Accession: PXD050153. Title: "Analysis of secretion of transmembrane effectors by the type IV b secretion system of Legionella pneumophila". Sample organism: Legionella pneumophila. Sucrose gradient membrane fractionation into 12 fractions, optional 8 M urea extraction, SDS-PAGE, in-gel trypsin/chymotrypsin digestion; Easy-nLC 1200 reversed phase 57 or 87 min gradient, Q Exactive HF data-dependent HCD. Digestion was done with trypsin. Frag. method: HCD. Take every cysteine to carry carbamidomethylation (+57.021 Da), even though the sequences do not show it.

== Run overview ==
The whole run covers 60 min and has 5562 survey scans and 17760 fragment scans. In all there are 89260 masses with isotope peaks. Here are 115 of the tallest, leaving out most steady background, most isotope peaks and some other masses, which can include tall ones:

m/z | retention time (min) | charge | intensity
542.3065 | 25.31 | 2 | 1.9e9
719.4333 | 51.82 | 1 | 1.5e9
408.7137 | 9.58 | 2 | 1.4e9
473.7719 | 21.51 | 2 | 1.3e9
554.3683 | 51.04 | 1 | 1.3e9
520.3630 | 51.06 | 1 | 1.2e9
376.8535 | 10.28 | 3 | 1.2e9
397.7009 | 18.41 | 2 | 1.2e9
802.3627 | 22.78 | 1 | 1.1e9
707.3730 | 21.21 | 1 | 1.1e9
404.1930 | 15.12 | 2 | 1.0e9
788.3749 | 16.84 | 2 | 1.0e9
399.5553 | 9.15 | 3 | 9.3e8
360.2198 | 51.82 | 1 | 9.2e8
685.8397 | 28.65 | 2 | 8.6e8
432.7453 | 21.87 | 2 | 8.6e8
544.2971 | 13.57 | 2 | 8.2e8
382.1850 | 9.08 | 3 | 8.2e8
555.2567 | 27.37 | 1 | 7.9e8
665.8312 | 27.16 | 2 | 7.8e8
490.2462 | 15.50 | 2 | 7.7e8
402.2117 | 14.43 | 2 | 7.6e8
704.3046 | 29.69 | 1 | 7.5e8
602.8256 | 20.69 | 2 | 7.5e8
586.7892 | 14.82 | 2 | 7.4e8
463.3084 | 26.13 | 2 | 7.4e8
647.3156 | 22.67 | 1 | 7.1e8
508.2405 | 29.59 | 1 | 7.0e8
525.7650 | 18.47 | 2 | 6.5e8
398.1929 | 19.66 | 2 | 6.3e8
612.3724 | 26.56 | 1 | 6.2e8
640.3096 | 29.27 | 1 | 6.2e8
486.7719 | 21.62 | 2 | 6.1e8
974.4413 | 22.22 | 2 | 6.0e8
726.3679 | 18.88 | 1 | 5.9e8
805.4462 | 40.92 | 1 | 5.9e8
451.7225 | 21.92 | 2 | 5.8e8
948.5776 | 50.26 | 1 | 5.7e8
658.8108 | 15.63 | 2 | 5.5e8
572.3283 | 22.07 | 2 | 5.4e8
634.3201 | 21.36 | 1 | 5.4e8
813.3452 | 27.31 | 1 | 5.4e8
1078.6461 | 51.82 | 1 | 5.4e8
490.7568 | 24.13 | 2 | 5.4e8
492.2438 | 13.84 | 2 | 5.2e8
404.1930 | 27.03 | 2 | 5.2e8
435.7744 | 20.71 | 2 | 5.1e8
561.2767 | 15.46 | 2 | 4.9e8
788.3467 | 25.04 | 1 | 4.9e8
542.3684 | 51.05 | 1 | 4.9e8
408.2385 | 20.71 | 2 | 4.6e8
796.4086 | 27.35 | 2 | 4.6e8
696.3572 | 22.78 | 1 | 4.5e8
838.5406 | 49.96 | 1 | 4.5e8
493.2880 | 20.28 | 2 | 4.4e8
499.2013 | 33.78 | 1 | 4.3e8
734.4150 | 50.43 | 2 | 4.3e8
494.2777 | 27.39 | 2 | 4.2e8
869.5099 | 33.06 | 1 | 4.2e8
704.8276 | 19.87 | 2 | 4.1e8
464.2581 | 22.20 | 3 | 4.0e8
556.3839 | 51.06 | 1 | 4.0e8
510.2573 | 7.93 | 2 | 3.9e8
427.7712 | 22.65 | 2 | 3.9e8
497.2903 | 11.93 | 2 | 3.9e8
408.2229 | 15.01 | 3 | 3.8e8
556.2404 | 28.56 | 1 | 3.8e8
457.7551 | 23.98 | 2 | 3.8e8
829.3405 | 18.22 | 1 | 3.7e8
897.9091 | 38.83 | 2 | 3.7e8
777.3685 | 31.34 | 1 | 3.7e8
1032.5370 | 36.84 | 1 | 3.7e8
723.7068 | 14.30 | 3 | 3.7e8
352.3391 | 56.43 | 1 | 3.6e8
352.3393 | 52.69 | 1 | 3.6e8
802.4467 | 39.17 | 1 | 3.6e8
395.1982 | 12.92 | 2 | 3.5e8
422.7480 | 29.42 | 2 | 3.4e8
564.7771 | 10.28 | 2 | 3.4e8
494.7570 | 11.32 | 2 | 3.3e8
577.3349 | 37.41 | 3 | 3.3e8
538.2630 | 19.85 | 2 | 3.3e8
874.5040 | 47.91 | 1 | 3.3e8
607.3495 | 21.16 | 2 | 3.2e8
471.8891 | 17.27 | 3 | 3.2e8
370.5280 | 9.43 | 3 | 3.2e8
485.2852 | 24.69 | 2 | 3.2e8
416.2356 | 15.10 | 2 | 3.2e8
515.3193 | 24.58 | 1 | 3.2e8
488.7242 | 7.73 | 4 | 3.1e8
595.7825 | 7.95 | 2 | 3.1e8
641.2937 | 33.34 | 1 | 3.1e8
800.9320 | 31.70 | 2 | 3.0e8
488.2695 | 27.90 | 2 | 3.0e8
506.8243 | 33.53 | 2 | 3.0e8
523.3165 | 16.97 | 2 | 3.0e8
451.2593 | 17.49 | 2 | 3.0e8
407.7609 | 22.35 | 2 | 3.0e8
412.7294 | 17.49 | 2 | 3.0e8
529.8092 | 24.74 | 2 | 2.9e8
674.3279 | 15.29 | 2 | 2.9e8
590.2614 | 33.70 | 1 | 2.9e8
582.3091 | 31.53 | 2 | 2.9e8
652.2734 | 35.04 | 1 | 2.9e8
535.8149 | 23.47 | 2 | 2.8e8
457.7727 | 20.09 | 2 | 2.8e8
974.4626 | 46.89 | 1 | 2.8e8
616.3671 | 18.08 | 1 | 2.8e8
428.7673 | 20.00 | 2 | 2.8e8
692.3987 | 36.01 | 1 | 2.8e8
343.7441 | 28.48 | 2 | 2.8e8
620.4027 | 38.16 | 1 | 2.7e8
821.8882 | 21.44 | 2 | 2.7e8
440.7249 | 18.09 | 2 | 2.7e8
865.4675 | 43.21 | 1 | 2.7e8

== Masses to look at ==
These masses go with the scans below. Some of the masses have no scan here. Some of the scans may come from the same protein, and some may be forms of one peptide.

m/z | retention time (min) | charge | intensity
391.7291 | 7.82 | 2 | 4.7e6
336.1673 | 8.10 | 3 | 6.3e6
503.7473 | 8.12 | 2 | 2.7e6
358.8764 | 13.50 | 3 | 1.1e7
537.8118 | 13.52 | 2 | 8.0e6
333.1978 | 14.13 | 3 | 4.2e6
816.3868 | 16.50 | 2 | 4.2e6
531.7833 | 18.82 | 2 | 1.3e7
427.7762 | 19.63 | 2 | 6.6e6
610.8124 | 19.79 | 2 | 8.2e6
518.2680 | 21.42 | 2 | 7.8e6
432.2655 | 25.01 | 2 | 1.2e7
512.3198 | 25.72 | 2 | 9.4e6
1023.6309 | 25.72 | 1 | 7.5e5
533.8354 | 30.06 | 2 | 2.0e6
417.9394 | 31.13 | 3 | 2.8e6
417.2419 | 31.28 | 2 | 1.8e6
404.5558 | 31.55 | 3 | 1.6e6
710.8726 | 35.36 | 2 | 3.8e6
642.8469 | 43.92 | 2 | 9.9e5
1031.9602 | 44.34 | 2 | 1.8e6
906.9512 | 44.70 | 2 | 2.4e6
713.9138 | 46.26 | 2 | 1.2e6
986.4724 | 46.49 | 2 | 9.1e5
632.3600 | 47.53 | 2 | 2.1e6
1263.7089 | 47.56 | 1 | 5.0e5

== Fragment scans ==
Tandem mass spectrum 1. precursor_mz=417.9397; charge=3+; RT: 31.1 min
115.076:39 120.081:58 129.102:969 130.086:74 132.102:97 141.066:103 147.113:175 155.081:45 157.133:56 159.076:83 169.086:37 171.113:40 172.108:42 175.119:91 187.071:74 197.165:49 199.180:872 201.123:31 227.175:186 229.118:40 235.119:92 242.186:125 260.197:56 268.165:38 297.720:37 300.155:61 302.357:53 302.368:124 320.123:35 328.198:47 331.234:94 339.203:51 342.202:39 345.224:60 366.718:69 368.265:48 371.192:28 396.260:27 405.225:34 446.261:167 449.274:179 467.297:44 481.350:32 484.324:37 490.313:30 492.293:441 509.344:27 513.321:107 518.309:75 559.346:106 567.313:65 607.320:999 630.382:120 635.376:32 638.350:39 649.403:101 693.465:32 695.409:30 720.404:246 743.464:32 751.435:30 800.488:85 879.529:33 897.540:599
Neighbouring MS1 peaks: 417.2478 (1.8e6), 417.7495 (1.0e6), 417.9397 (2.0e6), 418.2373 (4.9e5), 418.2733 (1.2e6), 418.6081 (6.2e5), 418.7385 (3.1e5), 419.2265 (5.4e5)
Call: ILKPGLALDALK
Conf.: possible, 50%
Alternative assignments: ILKPGLALDAIK - possible, 50%
Annotated peaks for the first candidate:
129.102 y1-18
130.086 y1-17
147.113 y1
199.180 a2
227.175 b2
242.186 y2-18
260.197 y2
268.165 int PGL
300.155 int ALD
331.234 y3
339.203 int PGLA
371.192 int ALDA
396.260 int LKPG
446.261 y4
449.274 y9(2+)
481.350 a5
509.344 b5
513.321 y10(2+)
559.346 y5
567.313 int PGLALD
630.382 y6
693.465 b7
743.464 y7
800.488 y8
879.529 y9-18
897.540 y9

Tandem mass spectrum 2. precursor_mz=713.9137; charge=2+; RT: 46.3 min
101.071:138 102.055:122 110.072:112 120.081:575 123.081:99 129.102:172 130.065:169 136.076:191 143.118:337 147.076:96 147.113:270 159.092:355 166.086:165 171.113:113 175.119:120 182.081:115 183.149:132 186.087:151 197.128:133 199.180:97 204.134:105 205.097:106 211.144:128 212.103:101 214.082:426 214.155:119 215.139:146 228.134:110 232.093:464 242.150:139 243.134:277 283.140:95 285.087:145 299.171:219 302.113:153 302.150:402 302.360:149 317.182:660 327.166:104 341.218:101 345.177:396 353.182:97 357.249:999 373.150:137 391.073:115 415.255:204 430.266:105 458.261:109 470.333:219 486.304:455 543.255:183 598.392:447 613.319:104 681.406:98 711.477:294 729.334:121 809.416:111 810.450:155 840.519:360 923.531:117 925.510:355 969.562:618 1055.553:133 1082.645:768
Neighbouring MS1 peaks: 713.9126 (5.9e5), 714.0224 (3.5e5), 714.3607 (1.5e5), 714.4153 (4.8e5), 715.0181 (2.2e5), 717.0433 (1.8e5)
Call: SSGILEEIGALPIK
Conf.: confident, 99%
Alternative assignments: nothing close
Annotated peaks:
102.055 E immonium
129.102 y1-18
147.076 a2
147.113 y1
214.082 b3-18
232.093 b3
242.150 int IGA
317.182 a4
327.166 b4-18
345.177 b4
357.249 y3
430.266 a5
458.261 b5
470.333 y4
598.392 y6
711.477 y7
840.519 y8
969.562 y9
1082.645 y10

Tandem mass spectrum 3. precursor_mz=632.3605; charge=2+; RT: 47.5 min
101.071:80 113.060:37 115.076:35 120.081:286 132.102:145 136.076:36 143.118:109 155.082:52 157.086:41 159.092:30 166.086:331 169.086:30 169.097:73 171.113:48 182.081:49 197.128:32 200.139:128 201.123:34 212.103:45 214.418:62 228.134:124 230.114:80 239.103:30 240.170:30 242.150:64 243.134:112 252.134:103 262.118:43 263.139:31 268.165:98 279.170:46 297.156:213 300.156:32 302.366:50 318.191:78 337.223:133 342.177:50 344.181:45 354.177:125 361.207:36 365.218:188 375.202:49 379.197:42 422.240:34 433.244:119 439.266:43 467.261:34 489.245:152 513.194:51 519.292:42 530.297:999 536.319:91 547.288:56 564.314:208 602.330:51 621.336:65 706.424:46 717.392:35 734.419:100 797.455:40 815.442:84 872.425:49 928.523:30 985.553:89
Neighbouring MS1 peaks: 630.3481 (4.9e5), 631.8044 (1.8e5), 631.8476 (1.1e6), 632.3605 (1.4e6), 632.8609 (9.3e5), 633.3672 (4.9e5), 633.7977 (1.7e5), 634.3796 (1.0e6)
Call: GIPAQGPIPPGIF
Conf.: confident, 99%
Alternative assignments: nothing close
Annotated peaks:
101.071 Q immonium
120.081 F immonium
143.118 a2
155.082 int GP
166.086 y1
169.097 int PA
171.113 b2
240.170 a3
252.134 int PPG
268.165 b3
279.170 y2
297.156 int PAQ
354.177 int PAQG
365.218 int GPIP
433.244 y4
439.266 a5
467.261 b5
530.297 y5
564.314 int PAQGPI
621.336 b7
706.424 a8
717.392 b8-17
734.419 b8
797.455 y8
928.523 b10
985.553 b11

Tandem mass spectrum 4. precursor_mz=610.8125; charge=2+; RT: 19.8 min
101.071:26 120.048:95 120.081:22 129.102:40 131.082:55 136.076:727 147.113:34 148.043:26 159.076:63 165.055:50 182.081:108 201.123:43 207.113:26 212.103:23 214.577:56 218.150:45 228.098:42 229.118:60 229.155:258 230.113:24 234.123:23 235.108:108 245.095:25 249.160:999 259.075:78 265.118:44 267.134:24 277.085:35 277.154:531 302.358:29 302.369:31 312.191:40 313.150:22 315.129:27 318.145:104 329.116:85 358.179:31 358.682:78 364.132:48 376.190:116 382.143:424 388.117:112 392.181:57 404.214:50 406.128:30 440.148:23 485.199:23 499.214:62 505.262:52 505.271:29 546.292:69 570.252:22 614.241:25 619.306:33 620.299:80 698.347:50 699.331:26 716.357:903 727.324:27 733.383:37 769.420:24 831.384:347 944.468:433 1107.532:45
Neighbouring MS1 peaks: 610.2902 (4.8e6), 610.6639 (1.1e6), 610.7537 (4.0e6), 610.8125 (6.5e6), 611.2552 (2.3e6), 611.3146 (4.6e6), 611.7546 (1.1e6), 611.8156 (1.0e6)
Call: LYIDPNTGEAK
Conf.: confident, 99%
Alternative assignments: nothing close
Annotated peaks:
129.102 y1-18
131.082 int TG-28
136.076 Y immonium
147.113 y1
159.076 int TG
201.123 y2-17
212.103 int PN
218.150 y2
229.118 int ID
249.160 a2
277.154 b2
313.150 int PNT
358.682 y7(2+)
392.181 int YID
404.214 y4
499.214 int PNTGE
505.262 b4
570.252 int PNTGEA
619.306 y6
698.347 b6-18
699.331 b6-17
716.357 b6
831.384 y8
944.468 y9
1107.532 y10

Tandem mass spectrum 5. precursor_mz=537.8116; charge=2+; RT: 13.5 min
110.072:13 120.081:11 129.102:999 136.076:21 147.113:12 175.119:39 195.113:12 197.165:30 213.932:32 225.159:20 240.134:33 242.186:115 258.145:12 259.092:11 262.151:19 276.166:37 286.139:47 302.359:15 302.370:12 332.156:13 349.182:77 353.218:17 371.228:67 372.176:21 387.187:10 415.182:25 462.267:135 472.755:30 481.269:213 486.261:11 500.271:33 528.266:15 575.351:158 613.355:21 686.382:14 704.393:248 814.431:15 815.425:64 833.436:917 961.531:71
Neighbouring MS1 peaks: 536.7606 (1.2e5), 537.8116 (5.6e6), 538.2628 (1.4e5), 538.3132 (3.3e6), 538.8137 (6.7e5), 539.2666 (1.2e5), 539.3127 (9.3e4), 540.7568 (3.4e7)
Call: IKEEIISSR
Conf.: confident, 99%
Alternative assignments: nothing close
Annotated peaks:
175.119 y1
225.159 b2-17
240.134 int KE-18
242.186 b2
258.145 int KE
259.092 int EE
262.151 y2
332.156 y3-17
349.182 y3
353.218 b3-18
371.228 b3
372.176 int EEI
387.187 int KEE
462.267 y4
472.755 y8-17(2+)
481.269 y8(2+)
500.271 b4
575.351 y5
613.355 b5
686.382 y6-18
704.393 y6
815.425 y7-18
833.436 y7
961.531 y8

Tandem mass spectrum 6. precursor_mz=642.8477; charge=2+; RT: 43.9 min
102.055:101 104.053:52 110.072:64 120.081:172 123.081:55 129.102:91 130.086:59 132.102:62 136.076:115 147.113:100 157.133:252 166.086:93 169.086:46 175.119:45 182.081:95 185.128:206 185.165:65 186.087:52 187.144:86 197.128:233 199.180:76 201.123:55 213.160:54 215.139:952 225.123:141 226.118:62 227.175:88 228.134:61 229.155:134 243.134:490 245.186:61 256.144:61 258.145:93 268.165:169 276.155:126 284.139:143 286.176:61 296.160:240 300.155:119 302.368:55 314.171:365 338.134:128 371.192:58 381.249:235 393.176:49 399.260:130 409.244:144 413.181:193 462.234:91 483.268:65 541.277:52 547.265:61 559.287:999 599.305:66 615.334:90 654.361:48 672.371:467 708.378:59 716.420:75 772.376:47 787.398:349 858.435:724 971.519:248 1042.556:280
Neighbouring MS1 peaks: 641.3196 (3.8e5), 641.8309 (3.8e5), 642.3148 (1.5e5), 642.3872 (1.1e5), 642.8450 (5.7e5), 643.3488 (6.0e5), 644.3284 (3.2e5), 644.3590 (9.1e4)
Call: ELALADLPWEK
Conf.: confident, 99%
Alternative assignments: nothing close
Annotated peaks:
102.055 a1
129.102 y1-18
130.086 y1-17
147.113 y1
157.133 int LA-28
185.128 int LA
215.139 a2
225.123 b2-18
243.134 b2
256.144 int PW-28
258.145 y2-18
276.155 y2
284.139 int PW
286.176 a3
296.160 b3-18
300.155 int LAD
314.171 b3
371.192 int ALAD
409.244 b4-18
413.181 int PWE
462.234 y3
541.277 y4-18
559.287 y4
654.361 y5-18
672.371 y5
787.398 y6
858.435 y7
971.519 y8
1042.556 y9

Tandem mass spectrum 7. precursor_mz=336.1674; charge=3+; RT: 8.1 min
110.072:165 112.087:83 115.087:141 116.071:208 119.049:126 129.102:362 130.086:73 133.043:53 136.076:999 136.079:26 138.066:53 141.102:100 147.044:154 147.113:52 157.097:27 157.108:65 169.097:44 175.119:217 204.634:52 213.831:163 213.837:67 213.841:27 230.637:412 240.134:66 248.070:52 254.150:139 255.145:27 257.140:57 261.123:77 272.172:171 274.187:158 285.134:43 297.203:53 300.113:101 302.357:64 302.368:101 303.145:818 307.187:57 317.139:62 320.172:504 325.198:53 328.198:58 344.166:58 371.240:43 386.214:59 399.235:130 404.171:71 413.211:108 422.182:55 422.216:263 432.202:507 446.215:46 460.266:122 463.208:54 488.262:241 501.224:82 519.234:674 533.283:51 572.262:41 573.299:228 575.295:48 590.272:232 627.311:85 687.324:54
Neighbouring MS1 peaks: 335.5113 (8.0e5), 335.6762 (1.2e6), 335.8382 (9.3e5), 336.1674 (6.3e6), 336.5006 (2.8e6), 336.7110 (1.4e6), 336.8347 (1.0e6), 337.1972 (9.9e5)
Call: YRPASCRP
Conf.: confident, 99%
Alternative assignments: nothing close
Annotated peaks:
112.087 R-17 immonium
116.071 y1
133.043 C(cam) immonium
136.076 Y immonium
141.102 int PA-28
169.097 int PA
248.070 int SC
255.145 y2-17
272.172 y2
303.145 b2-17
317.139 int CR
320.172 b2
325.198 int RPA
344.166 y6(2+)
404.171 int SCR
413.211 y7-18(2+)
422.216 y7(2+)
432.202 y3
446.215 b7(2+)
460.266 a4
488.262 b4
501.224 y4-18
519.234 y4
572.262 y5-18
575.295 b5
590.272 y5
687.324 y6

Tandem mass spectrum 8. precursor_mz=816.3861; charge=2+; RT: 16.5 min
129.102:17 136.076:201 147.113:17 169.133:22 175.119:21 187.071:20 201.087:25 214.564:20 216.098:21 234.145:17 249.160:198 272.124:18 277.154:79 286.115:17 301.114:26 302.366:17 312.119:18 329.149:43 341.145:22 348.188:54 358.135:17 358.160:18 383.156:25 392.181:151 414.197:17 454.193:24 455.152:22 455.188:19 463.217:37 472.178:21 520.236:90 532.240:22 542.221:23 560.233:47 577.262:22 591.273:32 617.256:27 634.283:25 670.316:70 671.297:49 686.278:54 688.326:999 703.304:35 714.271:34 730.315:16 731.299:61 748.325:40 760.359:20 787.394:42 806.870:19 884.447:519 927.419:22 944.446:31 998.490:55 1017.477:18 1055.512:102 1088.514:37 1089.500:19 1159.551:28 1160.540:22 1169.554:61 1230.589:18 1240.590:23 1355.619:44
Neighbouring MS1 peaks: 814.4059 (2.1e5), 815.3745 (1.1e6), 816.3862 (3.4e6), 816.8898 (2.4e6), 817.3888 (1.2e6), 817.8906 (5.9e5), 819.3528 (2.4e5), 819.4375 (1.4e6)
Call: YLDANGNPVPAGDNSK
Conf.: confident, 99%
Alternative assignments: nothing close
Annotated peaks:
129.102 y1-18
136.076 Y immonium
147.113 y1
187.071 int DA
234.145 y2
249.160 a2
277.154 b2
286.115 int NGN
301.114 int DAN
341.145 int PAGD
348.188 y3
358.135 int DANG
392.181 b3
414.197 int LDAN
455.188 int PAGDN
463.217 b4
520.236 y5
542.221 int PAGDNS
560.233 b5-17
577.262 b5
591.273 y6
617.256 b6-17
634.283 b6
670.316 y7-18
671.297 y7-17
688.326 y7
730.315 b7-18
731.299 b7-17
748.325 b7
787.394 y8
884.447 y9
927.419 b9-17
944.446 b9
998.490 y10
1055.512 y11
1169.554 b12
1240.590 y13
1355.619 y14

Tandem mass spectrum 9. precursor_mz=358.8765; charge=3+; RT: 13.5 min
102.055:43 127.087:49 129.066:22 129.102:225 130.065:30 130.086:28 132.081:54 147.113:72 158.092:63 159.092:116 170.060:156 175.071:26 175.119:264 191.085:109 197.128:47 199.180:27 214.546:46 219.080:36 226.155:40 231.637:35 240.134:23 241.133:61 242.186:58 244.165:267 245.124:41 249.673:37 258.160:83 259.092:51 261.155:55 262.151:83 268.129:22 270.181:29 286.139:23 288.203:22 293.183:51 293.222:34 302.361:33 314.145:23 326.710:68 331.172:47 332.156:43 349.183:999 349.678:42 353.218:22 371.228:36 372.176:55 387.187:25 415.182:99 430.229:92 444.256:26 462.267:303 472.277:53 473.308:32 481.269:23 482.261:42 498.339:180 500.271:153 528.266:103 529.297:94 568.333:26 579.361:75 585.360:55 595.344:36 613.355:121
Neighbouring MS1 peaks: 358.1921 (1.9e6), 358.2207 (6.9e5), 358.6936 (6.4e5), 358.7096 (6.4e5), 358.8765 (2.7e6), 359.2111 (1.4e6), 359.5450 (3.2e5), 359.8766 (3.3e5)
The same neutral mass as scan 5, in a different charge state and at about the same time. The peaks in common include scan 5's b3, b4, b5, y1, y2, y3, y4 and y8(2+).
Call: IKEEIISSR
Conf.: confident, 99%
Alternative assignments: nothing close
Annotated peaks:
102.055 E immonium
158.092 y1-17
175.071 int SS
175.119 y1
231.637 y4(2+)
242.186 b2
245.124 y2-17
259.092 int EE
262.151 y2
331.172 y3-18
332.156 y3-17
349.183 y3
353.218 b3-18
371.228 b3
372.176 int EEI
387.187 int KEE
444.256 y4-18
462.267 y4
472.277 a4
481.269 y8(2+)
482.261 b4-18
500.271 b4
585.360 a5
595.344 b5-18
613.355 b5

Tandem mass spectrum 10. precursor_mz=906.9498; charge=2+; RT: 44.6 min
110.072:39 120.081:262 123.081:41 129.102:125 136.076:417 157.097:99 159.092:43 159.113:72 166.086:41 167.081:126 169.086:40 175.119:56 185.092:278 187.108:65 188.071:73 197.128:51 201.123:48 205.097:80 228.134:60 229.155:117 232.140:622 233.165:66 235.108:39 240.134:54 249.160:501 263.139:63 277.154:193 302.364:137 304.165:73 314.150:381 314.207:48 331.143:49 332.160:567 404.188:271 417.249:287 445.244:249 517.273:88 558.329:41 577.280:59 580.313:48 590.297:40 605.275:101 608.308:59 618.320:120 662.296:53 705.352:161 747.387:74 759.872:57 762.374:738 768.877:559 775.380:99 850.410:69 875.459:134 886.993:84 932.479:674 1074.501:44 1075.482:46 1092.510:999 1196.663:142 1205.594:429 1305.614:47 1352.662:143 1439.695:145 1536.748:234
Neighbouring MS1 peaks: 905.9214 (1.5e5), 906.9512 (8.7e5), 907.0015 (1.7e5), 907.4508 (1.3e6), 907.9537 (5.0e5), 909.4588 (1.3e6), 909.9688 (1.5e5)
Call: LYPSFICGLGSTIGDGR
Conf.: confident, 99%
Alternative assignments: nothing close
Annotated peaks:
120.081 F immonium
136.076 Y immonium
157.097 int PS-28
167.081 int PS-18
175.119 y1
185.092 int PS
228.134 int GLG
232.140 y2
235.108 int SF
249.160 a2
277.154 b2
314.150 int PSF-18
331.143 int ICG
332.160 int PSF
404.188 y4
445.244 int PSFI
517.273 y5
580.313 a5
590.297 b5-18
605.275 int PSFIC
608.308 b5
618.320 y6
662.296 int PSFICG
705.352 y7
759.872 y15-18(2+)
762.374 y8
768.877 y15(2+)
850.410 y16(2+)
875.459 y9
932.479 y10
1074.501 y11-18
1075.482 y11-17
1092.510 y11
1205.594 y12
1352.662 y13
1439.695 y14
1536.748 y15

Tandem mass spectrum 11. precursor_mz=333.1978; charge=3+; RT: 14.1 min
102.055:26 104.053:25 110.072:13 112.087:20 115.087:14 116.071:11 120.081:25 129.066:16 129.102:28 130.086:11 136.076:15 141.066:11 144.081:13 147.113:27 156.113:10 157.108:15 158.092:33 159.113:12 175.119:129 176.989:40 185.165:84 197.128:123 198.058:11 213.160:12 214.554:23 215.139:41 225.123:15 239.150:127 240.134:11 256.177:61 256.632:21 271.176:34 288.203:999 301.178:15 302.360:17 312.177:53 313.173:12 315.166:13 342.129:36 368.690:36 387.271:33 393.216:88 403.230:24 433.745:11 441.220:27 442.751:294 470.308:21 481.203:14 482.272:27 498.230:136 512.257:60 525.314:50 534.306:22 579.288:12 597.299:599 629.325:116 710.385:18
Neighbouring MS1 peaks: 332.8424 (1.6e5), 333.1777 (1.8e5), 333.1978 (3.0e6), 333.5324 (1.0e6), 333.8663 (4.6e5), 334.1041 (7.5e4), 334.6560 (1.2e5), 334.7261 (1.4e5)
Call: IVRPEDIR
Conf.: confident, 99%
Alternative assignments: nothing close
Annotated peaks:
102.055 E immonium
112.087 R-17 immonium
157.108 y1-18
158.092 y1-17
175.119 y1
185.165 a2
213.160 b2
256.177 int VR
271.176 y2-17
288.203 y2
315.166 y5(2+)
342.129 int PED
393.216 y6(2+)
403.230 y3
433.745 y7-18(2+)
442.751 y7(2+)
482.272 int VRPE
498.230 int RPED
629.325 y5
710.385 b6

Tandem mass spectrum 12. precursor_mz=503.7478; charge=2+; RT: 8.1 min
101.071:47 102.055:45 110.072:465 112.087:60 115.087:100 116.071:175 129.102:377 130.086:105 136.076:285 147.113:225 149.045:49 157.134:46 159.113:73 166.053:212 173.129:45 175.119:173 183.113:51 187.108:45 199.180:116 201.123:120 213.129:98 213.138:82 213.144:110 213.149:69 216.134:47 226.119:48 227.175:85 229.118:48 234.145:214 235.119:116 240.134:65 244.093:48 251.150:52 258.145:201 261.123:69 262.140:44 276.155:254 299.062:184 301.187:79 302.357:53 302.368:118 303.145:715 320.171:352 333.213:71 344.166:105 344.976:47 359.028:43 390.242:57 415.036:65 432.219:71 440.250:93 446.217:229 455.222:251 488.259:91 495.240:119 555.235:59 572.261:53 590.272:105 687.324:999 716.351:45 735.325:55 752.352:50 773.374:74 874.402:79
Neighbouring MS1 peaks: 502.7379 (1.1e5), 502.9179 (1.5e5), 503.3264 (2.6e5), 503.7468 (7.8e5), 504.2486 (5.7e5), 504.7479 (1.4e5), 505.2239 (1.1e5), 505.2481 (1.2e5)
The same neutral mass as scan 7, at another charge and at about the same time. The peaks in common include scan 7's b2, b4, b7(2+), y1, y5, y6 and y6(2+).
Call: YRPASCRP
Conf.: probable, 95%
Alternative assignments: nothing close
Annotated peaks:
112.087 R-17 immonium
116.071 y1
136.076 Y immonium
303.145 b2-17
320.171 b2
344.166 y6(2+)
446.217 b7(2+)
488.259 b4
572.261 y5-18
590.272 y5
687.324 y6
735.325 b6
874.402 b7-17

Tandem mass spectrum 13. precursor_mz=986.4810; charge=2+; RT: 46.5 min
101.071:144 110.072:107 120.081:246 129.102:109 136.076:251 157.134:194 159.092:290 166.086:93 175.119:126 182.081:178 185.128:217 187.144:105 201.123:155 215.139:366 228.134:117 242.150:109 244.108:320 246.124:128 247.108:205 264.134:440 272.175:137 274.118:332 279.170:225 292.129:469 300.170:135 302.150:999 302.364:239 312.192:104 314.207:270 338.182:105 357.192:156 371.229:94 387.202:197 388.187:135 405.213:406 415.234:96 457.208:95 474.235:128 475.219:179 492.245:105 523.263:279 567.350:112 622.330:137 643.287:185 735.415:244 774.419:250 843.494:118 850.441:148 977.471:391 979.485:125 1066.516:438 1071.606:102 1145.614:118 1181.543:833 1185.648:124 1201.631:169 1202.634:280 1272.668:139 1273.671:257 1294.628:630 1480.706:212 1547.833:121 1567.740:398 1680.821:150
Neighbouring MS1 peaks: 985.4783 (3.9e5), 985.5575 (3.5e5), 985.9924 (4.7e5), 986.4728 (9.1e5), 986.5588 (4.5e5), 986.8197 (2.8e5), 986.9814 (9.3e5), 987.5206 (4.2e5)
Call: QYLSWIDSEDLVNAYR
Conf.: confident, 99%
Alternative assignments: nothing close
Annotated peaks:
101.071 a1
136.076 Y immonium
159.092 W immonium
175.119 y1
201.123 int LS
264.134 a2
272.175 int WI-28
274.118 b2-18
292.129 b2
300.170 int WI
338.182 y2
387.202 b3-18
388.187 b3-17
405.213 b3
474.235 b4-18
475.219 b4-17
492.245 b4
523.263 y4
622.330 y5
735.415 y6
850.441 y7
977.471 p-18(2+)
979.485 y8
1066.516 y9
1181.543 y10
1294.628 y11
1480.706 y12
1567.740 y13
1680.821 y14

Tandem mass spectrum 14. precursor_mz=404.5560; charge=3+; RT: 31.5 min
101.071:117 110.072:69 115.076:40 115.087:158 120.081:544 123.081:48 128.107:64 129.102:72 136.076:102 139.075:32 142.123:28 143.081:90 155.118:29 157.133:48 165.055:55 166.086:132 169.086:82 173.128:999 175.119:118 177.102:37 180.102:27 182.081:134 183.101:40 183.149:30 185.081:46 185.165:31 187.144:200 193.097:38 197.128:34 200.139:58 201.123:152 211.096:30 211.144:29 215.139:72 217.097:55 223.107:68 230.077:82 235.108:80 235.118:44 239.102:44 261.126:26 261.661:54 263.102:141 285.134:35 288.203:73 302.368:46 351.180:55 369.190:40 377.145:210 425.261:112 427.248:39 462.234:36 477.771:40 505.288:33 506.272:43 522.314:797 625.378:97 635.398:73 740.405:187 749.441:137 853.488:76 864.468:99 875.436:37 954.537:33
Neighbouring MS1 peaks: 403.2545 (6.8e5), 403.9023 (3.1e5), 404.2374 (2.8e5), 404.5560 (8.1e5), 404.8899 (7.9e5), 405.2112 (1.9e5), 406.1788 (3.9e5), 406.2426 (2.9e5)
Call: TVFDNLPHLR
Conf.: confident, 99%
Alternative assignments: nothing close
Annotated peaks:
110.072 H immonium
120.081 F immonium
173.128 a2
175.119 y1
183.149 int LP-28
201.123 b2
211.144 int LP
230.077 int DN
235.108 int FD-28
235.118 int PH
261.661 y4(2+)
263.102 int FD
288.203 y2
377.145 int FDN
425.261 y3
505.288 y4-17
506.272 y8(2+)
522.314 y4
635.398 y5
749.441 y6
864.468 y7
Likely also present: AALTLDSLHLR (3+, m/z 403.90): b2 143.081, y5 625.378, y6 740.405, y7 853.488, y8 954.537

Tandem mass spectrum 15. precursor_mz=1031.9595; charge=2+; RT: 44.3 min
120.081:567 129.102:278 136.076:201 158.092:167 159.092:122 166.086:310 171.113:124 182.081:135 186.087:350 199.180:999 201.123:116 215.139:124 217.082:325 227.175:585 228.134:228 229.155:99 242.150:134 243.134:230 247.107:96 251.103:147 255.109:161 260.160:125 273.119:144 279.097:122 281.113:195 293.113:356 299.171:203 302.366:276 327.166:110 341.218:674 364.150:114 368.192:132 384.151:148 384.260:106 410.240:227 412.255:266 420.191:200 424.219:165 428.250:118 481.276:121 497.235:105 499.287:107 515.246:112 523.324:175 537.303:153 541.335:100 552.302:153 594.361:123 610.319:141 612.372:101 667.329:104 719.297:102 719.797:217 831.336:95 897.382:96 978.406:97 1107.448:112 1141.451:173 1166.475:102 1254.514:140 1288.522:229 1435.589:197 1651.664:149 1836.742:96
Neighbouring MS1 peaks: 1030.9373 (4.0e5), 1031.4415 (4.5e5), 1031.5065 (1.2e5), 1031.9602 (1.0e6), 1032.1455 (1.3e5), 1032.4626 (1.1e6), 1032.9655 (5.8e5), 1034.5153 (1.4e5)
Call: IINASEFFDEDDDKLEY
Conf.: confident, 99%
Alternative assignments: nothing close
Annotated peaks:
120.081 F immonium
136.076 Y immonium
158.092 int NA-28
182.081 y1
186.087 int NA
199.180 a2
215.139 int LE-28
217.082 int SE
227.175 b2
228.134 int IN
243.134 int LE
255.109 int NAS-18
273.119 int NAS
293.113 y2-18
299.171 int INA
341.218 b3
364.150 int SEF
384.260 a4
412.255 b4
481.276 b5-18
499.287 b5
552.302 y4
610.319 b6-18
667.329 y5
897.382 y7
1141.451 y9
1288.522 y10
1435.589 y11
1651.664 y13
1836.742 y15

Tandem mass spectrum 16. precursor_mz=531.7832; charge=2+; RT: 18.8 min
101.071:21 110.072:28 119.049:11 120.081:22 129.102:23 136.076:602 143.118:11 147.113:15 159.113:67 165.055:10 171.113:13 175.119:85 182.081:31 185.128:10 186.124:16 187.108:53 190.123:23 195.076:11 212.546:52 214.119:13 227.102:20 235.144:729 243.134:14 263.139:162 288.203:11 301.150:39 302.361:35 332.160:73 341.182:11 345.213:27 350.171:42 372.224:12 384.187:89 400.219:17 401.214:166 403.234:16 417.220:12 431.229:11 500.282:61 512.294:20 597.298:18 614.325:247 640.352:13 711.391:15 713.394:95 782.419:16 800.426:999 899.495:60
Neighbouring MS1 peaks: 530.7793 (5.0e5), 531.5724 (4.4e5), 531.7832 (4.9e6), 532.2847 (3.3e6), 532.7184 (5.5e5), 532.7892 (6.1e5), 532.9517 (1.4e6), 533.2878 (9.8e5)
Call: YVSVNVPER
Conf.: confident, 99%
Alternative assignments: nothing close
Annotated peaks:
136.076 Y immonium
159.113 int VS-28
175.119 y1
186.124 int VN-28
187.108 int VS
214.119 int VN
227.102 int PE
235.144 a2
263.139 b2
301.150 int SVN
332.160 b3-18
350.171 b3
384.187 y3-17
400.219 int VSVN
401.214 y3
431.229 b4-18
500.282 y4
597.298 y5-17
614.325 y5
713.394 y6
782.419 y7-18
800.426 y7
899.495 y8

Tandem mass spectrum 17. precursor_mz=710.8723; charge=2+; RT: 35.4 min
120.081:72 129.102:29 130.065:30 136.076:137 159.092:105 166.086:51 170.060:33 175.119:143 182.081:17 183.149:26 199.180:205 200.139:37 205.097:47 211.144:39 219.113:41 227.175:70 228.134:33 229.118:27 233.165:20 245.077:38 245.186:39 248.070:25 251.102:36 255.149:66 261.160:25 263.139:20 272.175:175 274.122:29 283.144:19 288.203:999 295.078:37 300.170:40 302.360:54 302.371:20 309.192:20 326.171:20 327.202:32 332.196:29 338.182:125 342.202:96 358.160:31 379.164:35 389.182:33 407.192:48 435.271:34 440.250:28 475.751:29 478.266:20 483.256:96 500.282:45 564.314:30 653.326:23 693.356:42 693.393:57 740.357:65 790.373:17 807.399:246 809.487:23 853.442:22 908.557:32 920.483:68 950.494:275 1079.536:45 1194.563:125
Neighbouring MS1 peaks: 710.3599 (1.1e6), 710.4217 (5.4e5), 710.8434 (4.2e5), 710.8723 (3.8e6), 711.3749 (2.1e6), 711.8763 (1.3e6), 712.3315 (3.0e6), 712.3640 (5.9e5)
Call: LLDEPLSSLDYR
Conf.: confident, 99%
Alternative assignments: nothing close
Annotated peaks:
136.076 Y immonium
175.119 y1
199.180 a2
227.175 b2
338.182 y2
342.202 b3
358.160 int LDE
475.751 y8(2+)
653.326 y5
740.357 y6
853.442 y7
950.494 y8
1079.536 y9
1194.563 y10

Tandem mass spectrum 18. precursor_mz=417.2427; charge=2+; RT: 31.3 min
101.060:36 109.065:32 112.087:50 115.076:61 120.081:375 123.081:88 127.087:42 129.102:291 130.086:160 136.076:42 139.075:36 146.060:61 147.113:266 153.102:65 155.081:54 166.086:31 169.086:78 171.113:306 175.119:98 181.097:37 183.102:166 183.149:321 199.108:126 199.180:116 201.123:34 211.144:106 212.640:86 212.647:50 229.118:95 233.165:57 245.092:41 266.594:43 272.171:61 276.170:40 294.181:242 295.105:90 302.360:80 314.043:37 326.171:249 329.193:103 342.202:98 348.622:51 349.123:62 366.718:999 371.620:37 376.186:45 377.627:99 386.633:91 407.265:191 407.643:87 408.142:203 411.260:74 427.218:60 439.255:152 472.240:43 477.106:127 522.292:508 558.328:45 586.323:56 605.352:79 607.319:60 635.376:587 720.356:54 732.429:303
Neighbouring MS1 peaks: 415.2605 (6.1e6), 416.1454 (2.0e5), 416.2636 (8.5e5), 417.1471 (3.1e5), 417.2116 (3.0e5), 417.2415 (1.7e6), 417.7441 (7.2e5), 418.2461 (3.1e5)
Call: TPIDLFK
Conf.: confident, 99%
Alternative assignments: nothing close
Annotated peaks:
120.081 F immonium
129.102 y1-18
130.086 y1-17
147.113 y1
171.113 a2
181.097 b2-18
183.149 int PI-28
199.108 b2
201.123 int ID-28
211.144 int PI
229.118 int ID
276.170 y2-18
294.181 y2
326.171 int PID
342.202 int IDL
366.718 y6(2+)
376.186 int DLF
407.265 y3
427.218 b4
439.255 int PIDL
522.292 y4
586.323 int PIDLF
635.376 y5
732.429 y6

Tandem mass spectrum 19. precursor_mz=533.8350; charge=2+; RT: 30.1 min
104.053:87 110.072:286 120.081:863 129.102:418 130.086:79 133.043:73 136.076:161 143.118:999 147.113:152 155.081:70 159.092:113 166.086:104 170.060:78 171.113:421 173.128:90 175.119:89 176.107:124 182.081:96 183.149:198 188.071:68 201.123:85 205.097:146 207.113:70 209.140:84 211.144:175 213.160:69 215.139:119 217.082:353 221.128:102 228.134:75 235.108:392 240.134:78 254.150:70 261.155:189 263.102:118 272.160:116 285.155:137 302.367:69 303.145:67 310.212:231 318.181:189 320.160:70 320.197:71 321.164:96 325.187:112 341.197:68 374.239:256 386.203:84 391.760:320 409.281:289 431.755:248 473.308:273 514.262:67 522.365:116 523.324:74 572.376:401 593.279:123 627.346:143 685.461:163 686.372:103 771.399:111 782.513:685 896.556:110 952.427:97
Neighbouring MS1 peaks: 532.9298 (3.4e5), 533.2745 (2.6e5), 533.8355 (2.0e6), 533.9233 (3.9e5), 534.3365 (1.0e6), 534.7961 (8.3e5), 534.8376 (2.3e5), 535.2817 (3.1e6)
Call: GLNPIVVINK
Conf.: confident, 99%
Alternative assignments: nothing close
Annotated peaks:
129.102 y1-18
130.086 y1-17
143.118 a2
147.113 y1
171.113 b2
261.155 y2
285.155 b3
310.212 int PIV
325.187 int LNP
374.239 y3
391.760 y7(2+)
409.281 int PIVV
473.308 y4
522.365 int PIVVI
572.376 y5
685.461 y6
782.513 y7
896.556 y8

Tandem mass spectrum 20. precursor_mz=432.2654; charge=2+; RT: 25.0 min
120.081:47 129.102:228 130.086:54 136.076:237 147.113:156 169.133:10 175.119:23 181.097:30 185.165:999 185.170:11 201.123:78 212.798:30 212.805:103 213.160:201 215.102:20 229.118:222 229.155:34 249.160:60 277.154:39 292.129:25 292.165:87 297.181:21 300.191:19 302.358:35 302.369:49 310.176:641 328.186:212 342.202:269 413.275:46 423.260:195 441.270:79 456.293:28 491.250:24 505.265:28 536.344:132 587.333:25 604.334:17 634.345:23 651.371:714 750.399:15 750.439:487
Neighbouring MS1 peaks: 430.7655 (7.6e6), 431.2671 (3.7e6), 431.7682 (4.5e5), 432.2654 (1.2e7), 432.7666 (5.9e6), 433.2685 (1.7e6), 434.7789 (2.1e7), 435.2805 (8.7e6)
Call: IVDIIYK
Conf.: confident, 99%
Alternative assignments: nothing close
Annotated peaks:
129.102 y1-18
130.086 y1-17
136.076 Y immonium
147.113 y1
185.165 a2
201.123 int DI-28
213.160 b2
215.102 int VD
229.118 int DI
249.160 int IY-28
277.154 int IY
292.165 y2-18
300.191 a3
310.176 y2
328.186 b3
342.202 int DII
413.275 a4
423.260 y3
441.270 b4
505.265 int DIIY
536.344 y4
634.345 y5-17
651.371 y5
750.439 y6

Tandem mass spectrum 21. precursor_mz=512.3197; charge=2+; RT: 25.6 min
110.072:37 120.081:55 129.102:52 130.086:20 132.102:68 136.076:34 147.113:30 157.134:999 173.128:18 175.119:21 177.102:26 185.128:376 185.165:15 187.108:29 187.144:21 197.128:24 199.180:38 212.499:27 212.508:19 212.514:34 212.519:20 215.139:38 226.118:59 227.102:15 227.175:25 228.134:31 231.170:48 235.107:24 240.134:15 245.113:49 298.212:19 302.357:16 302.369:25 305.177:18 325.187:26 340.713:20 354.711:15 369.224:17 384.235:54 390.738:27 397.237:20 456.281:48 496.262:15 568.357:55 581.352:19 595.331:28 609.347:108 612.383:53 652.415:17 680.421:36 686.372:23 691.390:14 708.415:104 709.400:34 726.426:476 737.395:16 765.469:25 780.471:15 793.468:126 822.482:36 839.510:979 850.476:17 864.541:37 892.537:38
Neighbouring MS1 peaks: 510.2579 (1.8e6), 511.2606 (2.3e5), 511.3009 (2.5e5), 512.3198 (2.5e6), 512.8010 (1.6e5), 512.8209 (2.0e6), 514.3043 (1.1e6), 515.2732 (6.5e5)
Call: AIINRPQVL
Conf.: confident, 99%
Alternative assignments: nothing close
Annotated peaks:
132.102 y1
157.134 a2
185.128 b2
199.180 int II-28
226.118 int PQ
227.175 int II
228.134 int IN
231.170 y2
298.212 b3
325.187 int PQV
384.235 int INR
397.237 b7(2+)
456.281 y4
496.262 int NRPQ
568.357 b5
612.383 y5
709.400 y6-17
726.426 y6
765.469 a7
793.468 b7
822.482 y7-17
839.510 y7
864.541 a8
892.537 b8

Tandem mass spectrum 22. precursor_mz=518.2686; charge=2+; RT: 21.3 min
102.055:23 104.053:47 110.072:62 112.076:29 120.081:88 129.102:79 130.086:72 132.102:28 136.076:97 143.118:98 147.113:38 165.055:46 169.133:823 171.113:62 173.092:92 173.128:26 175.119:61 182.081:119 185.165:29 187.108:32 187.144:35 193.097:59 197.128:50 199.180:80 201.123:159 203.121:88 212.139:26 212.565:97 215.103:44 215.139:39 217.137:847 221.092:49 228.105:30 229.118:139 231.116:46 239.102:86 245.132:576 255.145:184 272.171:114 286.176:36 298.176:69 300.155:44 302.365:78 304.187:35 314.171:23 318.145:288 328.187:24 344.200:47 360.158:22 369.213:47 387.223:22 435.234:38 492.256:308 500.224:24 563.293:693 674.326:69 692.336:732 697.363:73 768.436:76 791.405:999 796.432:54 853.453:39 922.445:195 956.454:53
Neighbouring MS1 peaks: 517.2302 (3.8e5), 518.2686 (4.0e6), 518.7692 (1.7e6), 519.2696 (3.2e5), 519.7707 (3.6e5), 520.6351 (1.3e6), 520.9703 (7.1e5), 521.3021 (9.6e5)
Call: LMVEAGYPR
Conf.: confident, 99%
Alternative assignments: nothing close
Annotated peaks:
102.055 E immonium
104.053 M immonium
136.076 Y immonium
175.119 y1
193.097 int GY-28
201.123 int VE-28
203.121 int MV-28
217.137 a2
221.092 int GY
229.118 int VE
231.116 int MV
245.132 b2
255.145 y2-17
272.171 y2
300.155 int VEA
318.145 int GYP
344.200 b3
360.158 int MVE
435.234 y3
492.256 y4
563.293 y5
674.326 y6-18
692.336 y6
791.405 y7
922.445 y8

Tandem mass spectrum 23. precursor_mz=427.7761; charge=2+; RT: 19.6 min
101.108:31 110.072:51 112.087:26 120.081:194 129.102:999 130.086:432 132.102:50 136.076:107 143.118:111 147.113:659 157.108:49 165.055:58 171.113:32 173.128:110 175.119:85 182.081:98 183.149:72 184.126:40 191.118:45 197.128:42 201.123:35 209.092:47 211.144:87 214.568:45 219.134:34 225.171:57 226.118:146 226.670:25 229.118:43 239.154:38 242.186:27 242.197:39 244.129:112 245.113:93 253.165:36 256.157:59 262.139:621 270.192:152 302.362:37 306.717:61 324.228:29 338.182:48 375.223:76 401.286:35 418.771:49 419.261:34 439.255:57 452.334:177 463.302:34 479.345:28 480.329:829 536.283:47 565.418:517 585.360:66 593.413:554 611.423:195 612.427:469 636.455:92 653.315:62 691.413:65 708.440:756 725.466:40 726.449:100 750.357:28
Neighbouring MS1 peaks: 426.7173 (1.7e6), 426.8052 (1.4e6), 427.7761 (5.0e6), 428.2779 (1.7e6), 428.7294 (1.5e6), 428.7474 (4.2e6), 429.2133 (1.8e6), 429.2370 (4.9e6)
Call: RLPLIDK
Conf.: confident, 98%
Alternative assignments: nothing close
Annotated peaks:
101.108 K immonium
112.087 R-17 immonium
129.102 y1-18
130.086 y1-17
147.113 y1
183.149 int LP-28
201.123 int ID-28
211.144 int LP
229.118 int ID
242.197 a2
244.129 y2-18
245.113 y2-17
253.165 b2-17
262.139 y2
270.192 b2
324.228 int LPL
375.223 y3
418.771 p-18(2+)
419.261 p-17(2+)
439.255 int PLID
452.334 a4
463.302 b4-17
480.329 b4
565.418 a5
585.360 y5
593.413 b5
691.413 b6-17
708.440 b6

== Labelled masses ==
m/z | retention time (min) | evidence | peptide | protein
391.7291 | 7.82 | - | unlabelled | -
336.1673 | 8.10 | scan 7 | YRPASCRP | Prepilin-type N-terminal cleavage/methylation domain-containing protein (A0A2S6EYS0)
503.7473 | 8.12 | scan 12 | YRPASCRP | Prepilin-type N-terminal cleavage/methylation domain-containing protein (A0A2S6EYS0)
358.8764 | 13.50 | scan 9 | IKEEIISSR | TIGR01777 family protein (A0AAN5PHJ7)
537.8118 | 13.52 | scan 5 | IKEEIISSR | TIGR01777 family protein (A0AAN5PHJ7)
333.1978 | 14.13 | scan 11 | IVRPEDIR | potA
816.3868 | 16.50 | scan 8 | YLDANGNPVPAGDNSK | ABC transporter substrate-binding protein (A0AAN5PFL1)
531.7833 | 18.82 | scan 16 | YVSVNVPER | ABC transporter substrate-binding protein (A0AAN5PFL1)
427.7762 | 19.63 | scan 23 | RLPLIDK | ABC transporter substrate-binding protein (A0AAN5PFL1)
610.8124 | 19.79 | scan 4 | LYIDPNTGEAK | PepSY domain-containing protein (A0AAN5KTH4)
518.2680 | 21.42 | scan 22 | LMVEAGYPR | ABC transporter substrate-binding protein (A0AAN5PFL1)
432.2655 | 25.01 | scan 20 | IVDIIYK | potA
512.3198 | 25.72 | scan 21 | AIINRPQVL | potA
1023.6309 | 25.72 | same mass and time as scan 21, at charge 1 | AIINRPQVL | potA
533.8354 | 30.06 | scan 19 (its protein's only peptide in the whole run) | GLNPIVVINK | typA (rests on one peptide)
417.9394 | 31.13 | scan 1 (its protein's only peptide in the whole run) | ILKPGLALDALK (I or L uncertain) | Lpg0518 family Dot/Icm T4SS effector (A0AAN5PJI3) (rests on one peptide)
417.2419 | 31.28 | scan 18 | TPIDLFK | pgl
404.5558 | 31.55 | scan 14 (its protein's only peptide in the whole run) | TVFDNLPHLR | Pseudouridine synthase (A0A2S6EZG4) (rests on one peptide)
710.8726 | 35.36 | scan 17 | LLDEPLSSLDYR | potA
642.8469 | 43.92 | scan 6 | ELALADLPWEK | pgl
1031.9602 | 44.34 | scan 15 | IINASEFFDEDDDKLEY | potA
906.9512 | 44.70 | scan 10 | LYPSFICGLGSTIGDGR | TIGR01777 family protein (A0AAN5PHJ7)
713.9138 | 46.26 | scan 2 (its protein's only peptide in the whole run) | SSGILEEIGALPIK | Sterol desaturase family protein (A0AAN5T1Q5) (rests on one peptide)
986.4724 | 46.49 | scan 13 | QYLSWIDSEDLVNAYR | TIGR01777 family protein (A0AAN5PHJ7)
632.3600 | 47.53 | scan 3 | GIPAQGPIPPGIF | ABC transporter substrate-binding protein (A0AAN5PFL1)
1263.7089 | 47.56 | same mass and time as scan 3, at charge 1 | GIPAQGPIPPGIF | ABC transporter substrate-binding protein (A0AAN5PFL1)

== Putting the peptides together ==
- Scans 3, 8, 16, 22 and 23: 5 peptides of ABC transporter substrate-binding protein (JBJ86_05115, A0AAN5PFL1). These scans cover residues 99-114, 338-344, 452-464, 496-504 and 672-680 of its 727 residues.
- Scans 5, 9, 10 and 13: 3 peptides of TIGR01777 family protein (JBJ86_10590, A0AAN5PHJ7). These scans cover residues 80-88 and 183-215 of its 307 residues.
- Scans 6 and 18: 2 peptides of 6-phosphogluconolactonase (pgl, A0AAN5Q206). These scans cover residues 49-66 of its 243 residues.
- Scans 11, 15, 17, 20 and 21: 5 peptides of Spermidine/putrescine import ATP-binding protein PotA (potA, Q5ZWE4). These scans cover residues 149-169, 280-287, 305-311 and 326-342 of its 364 residues.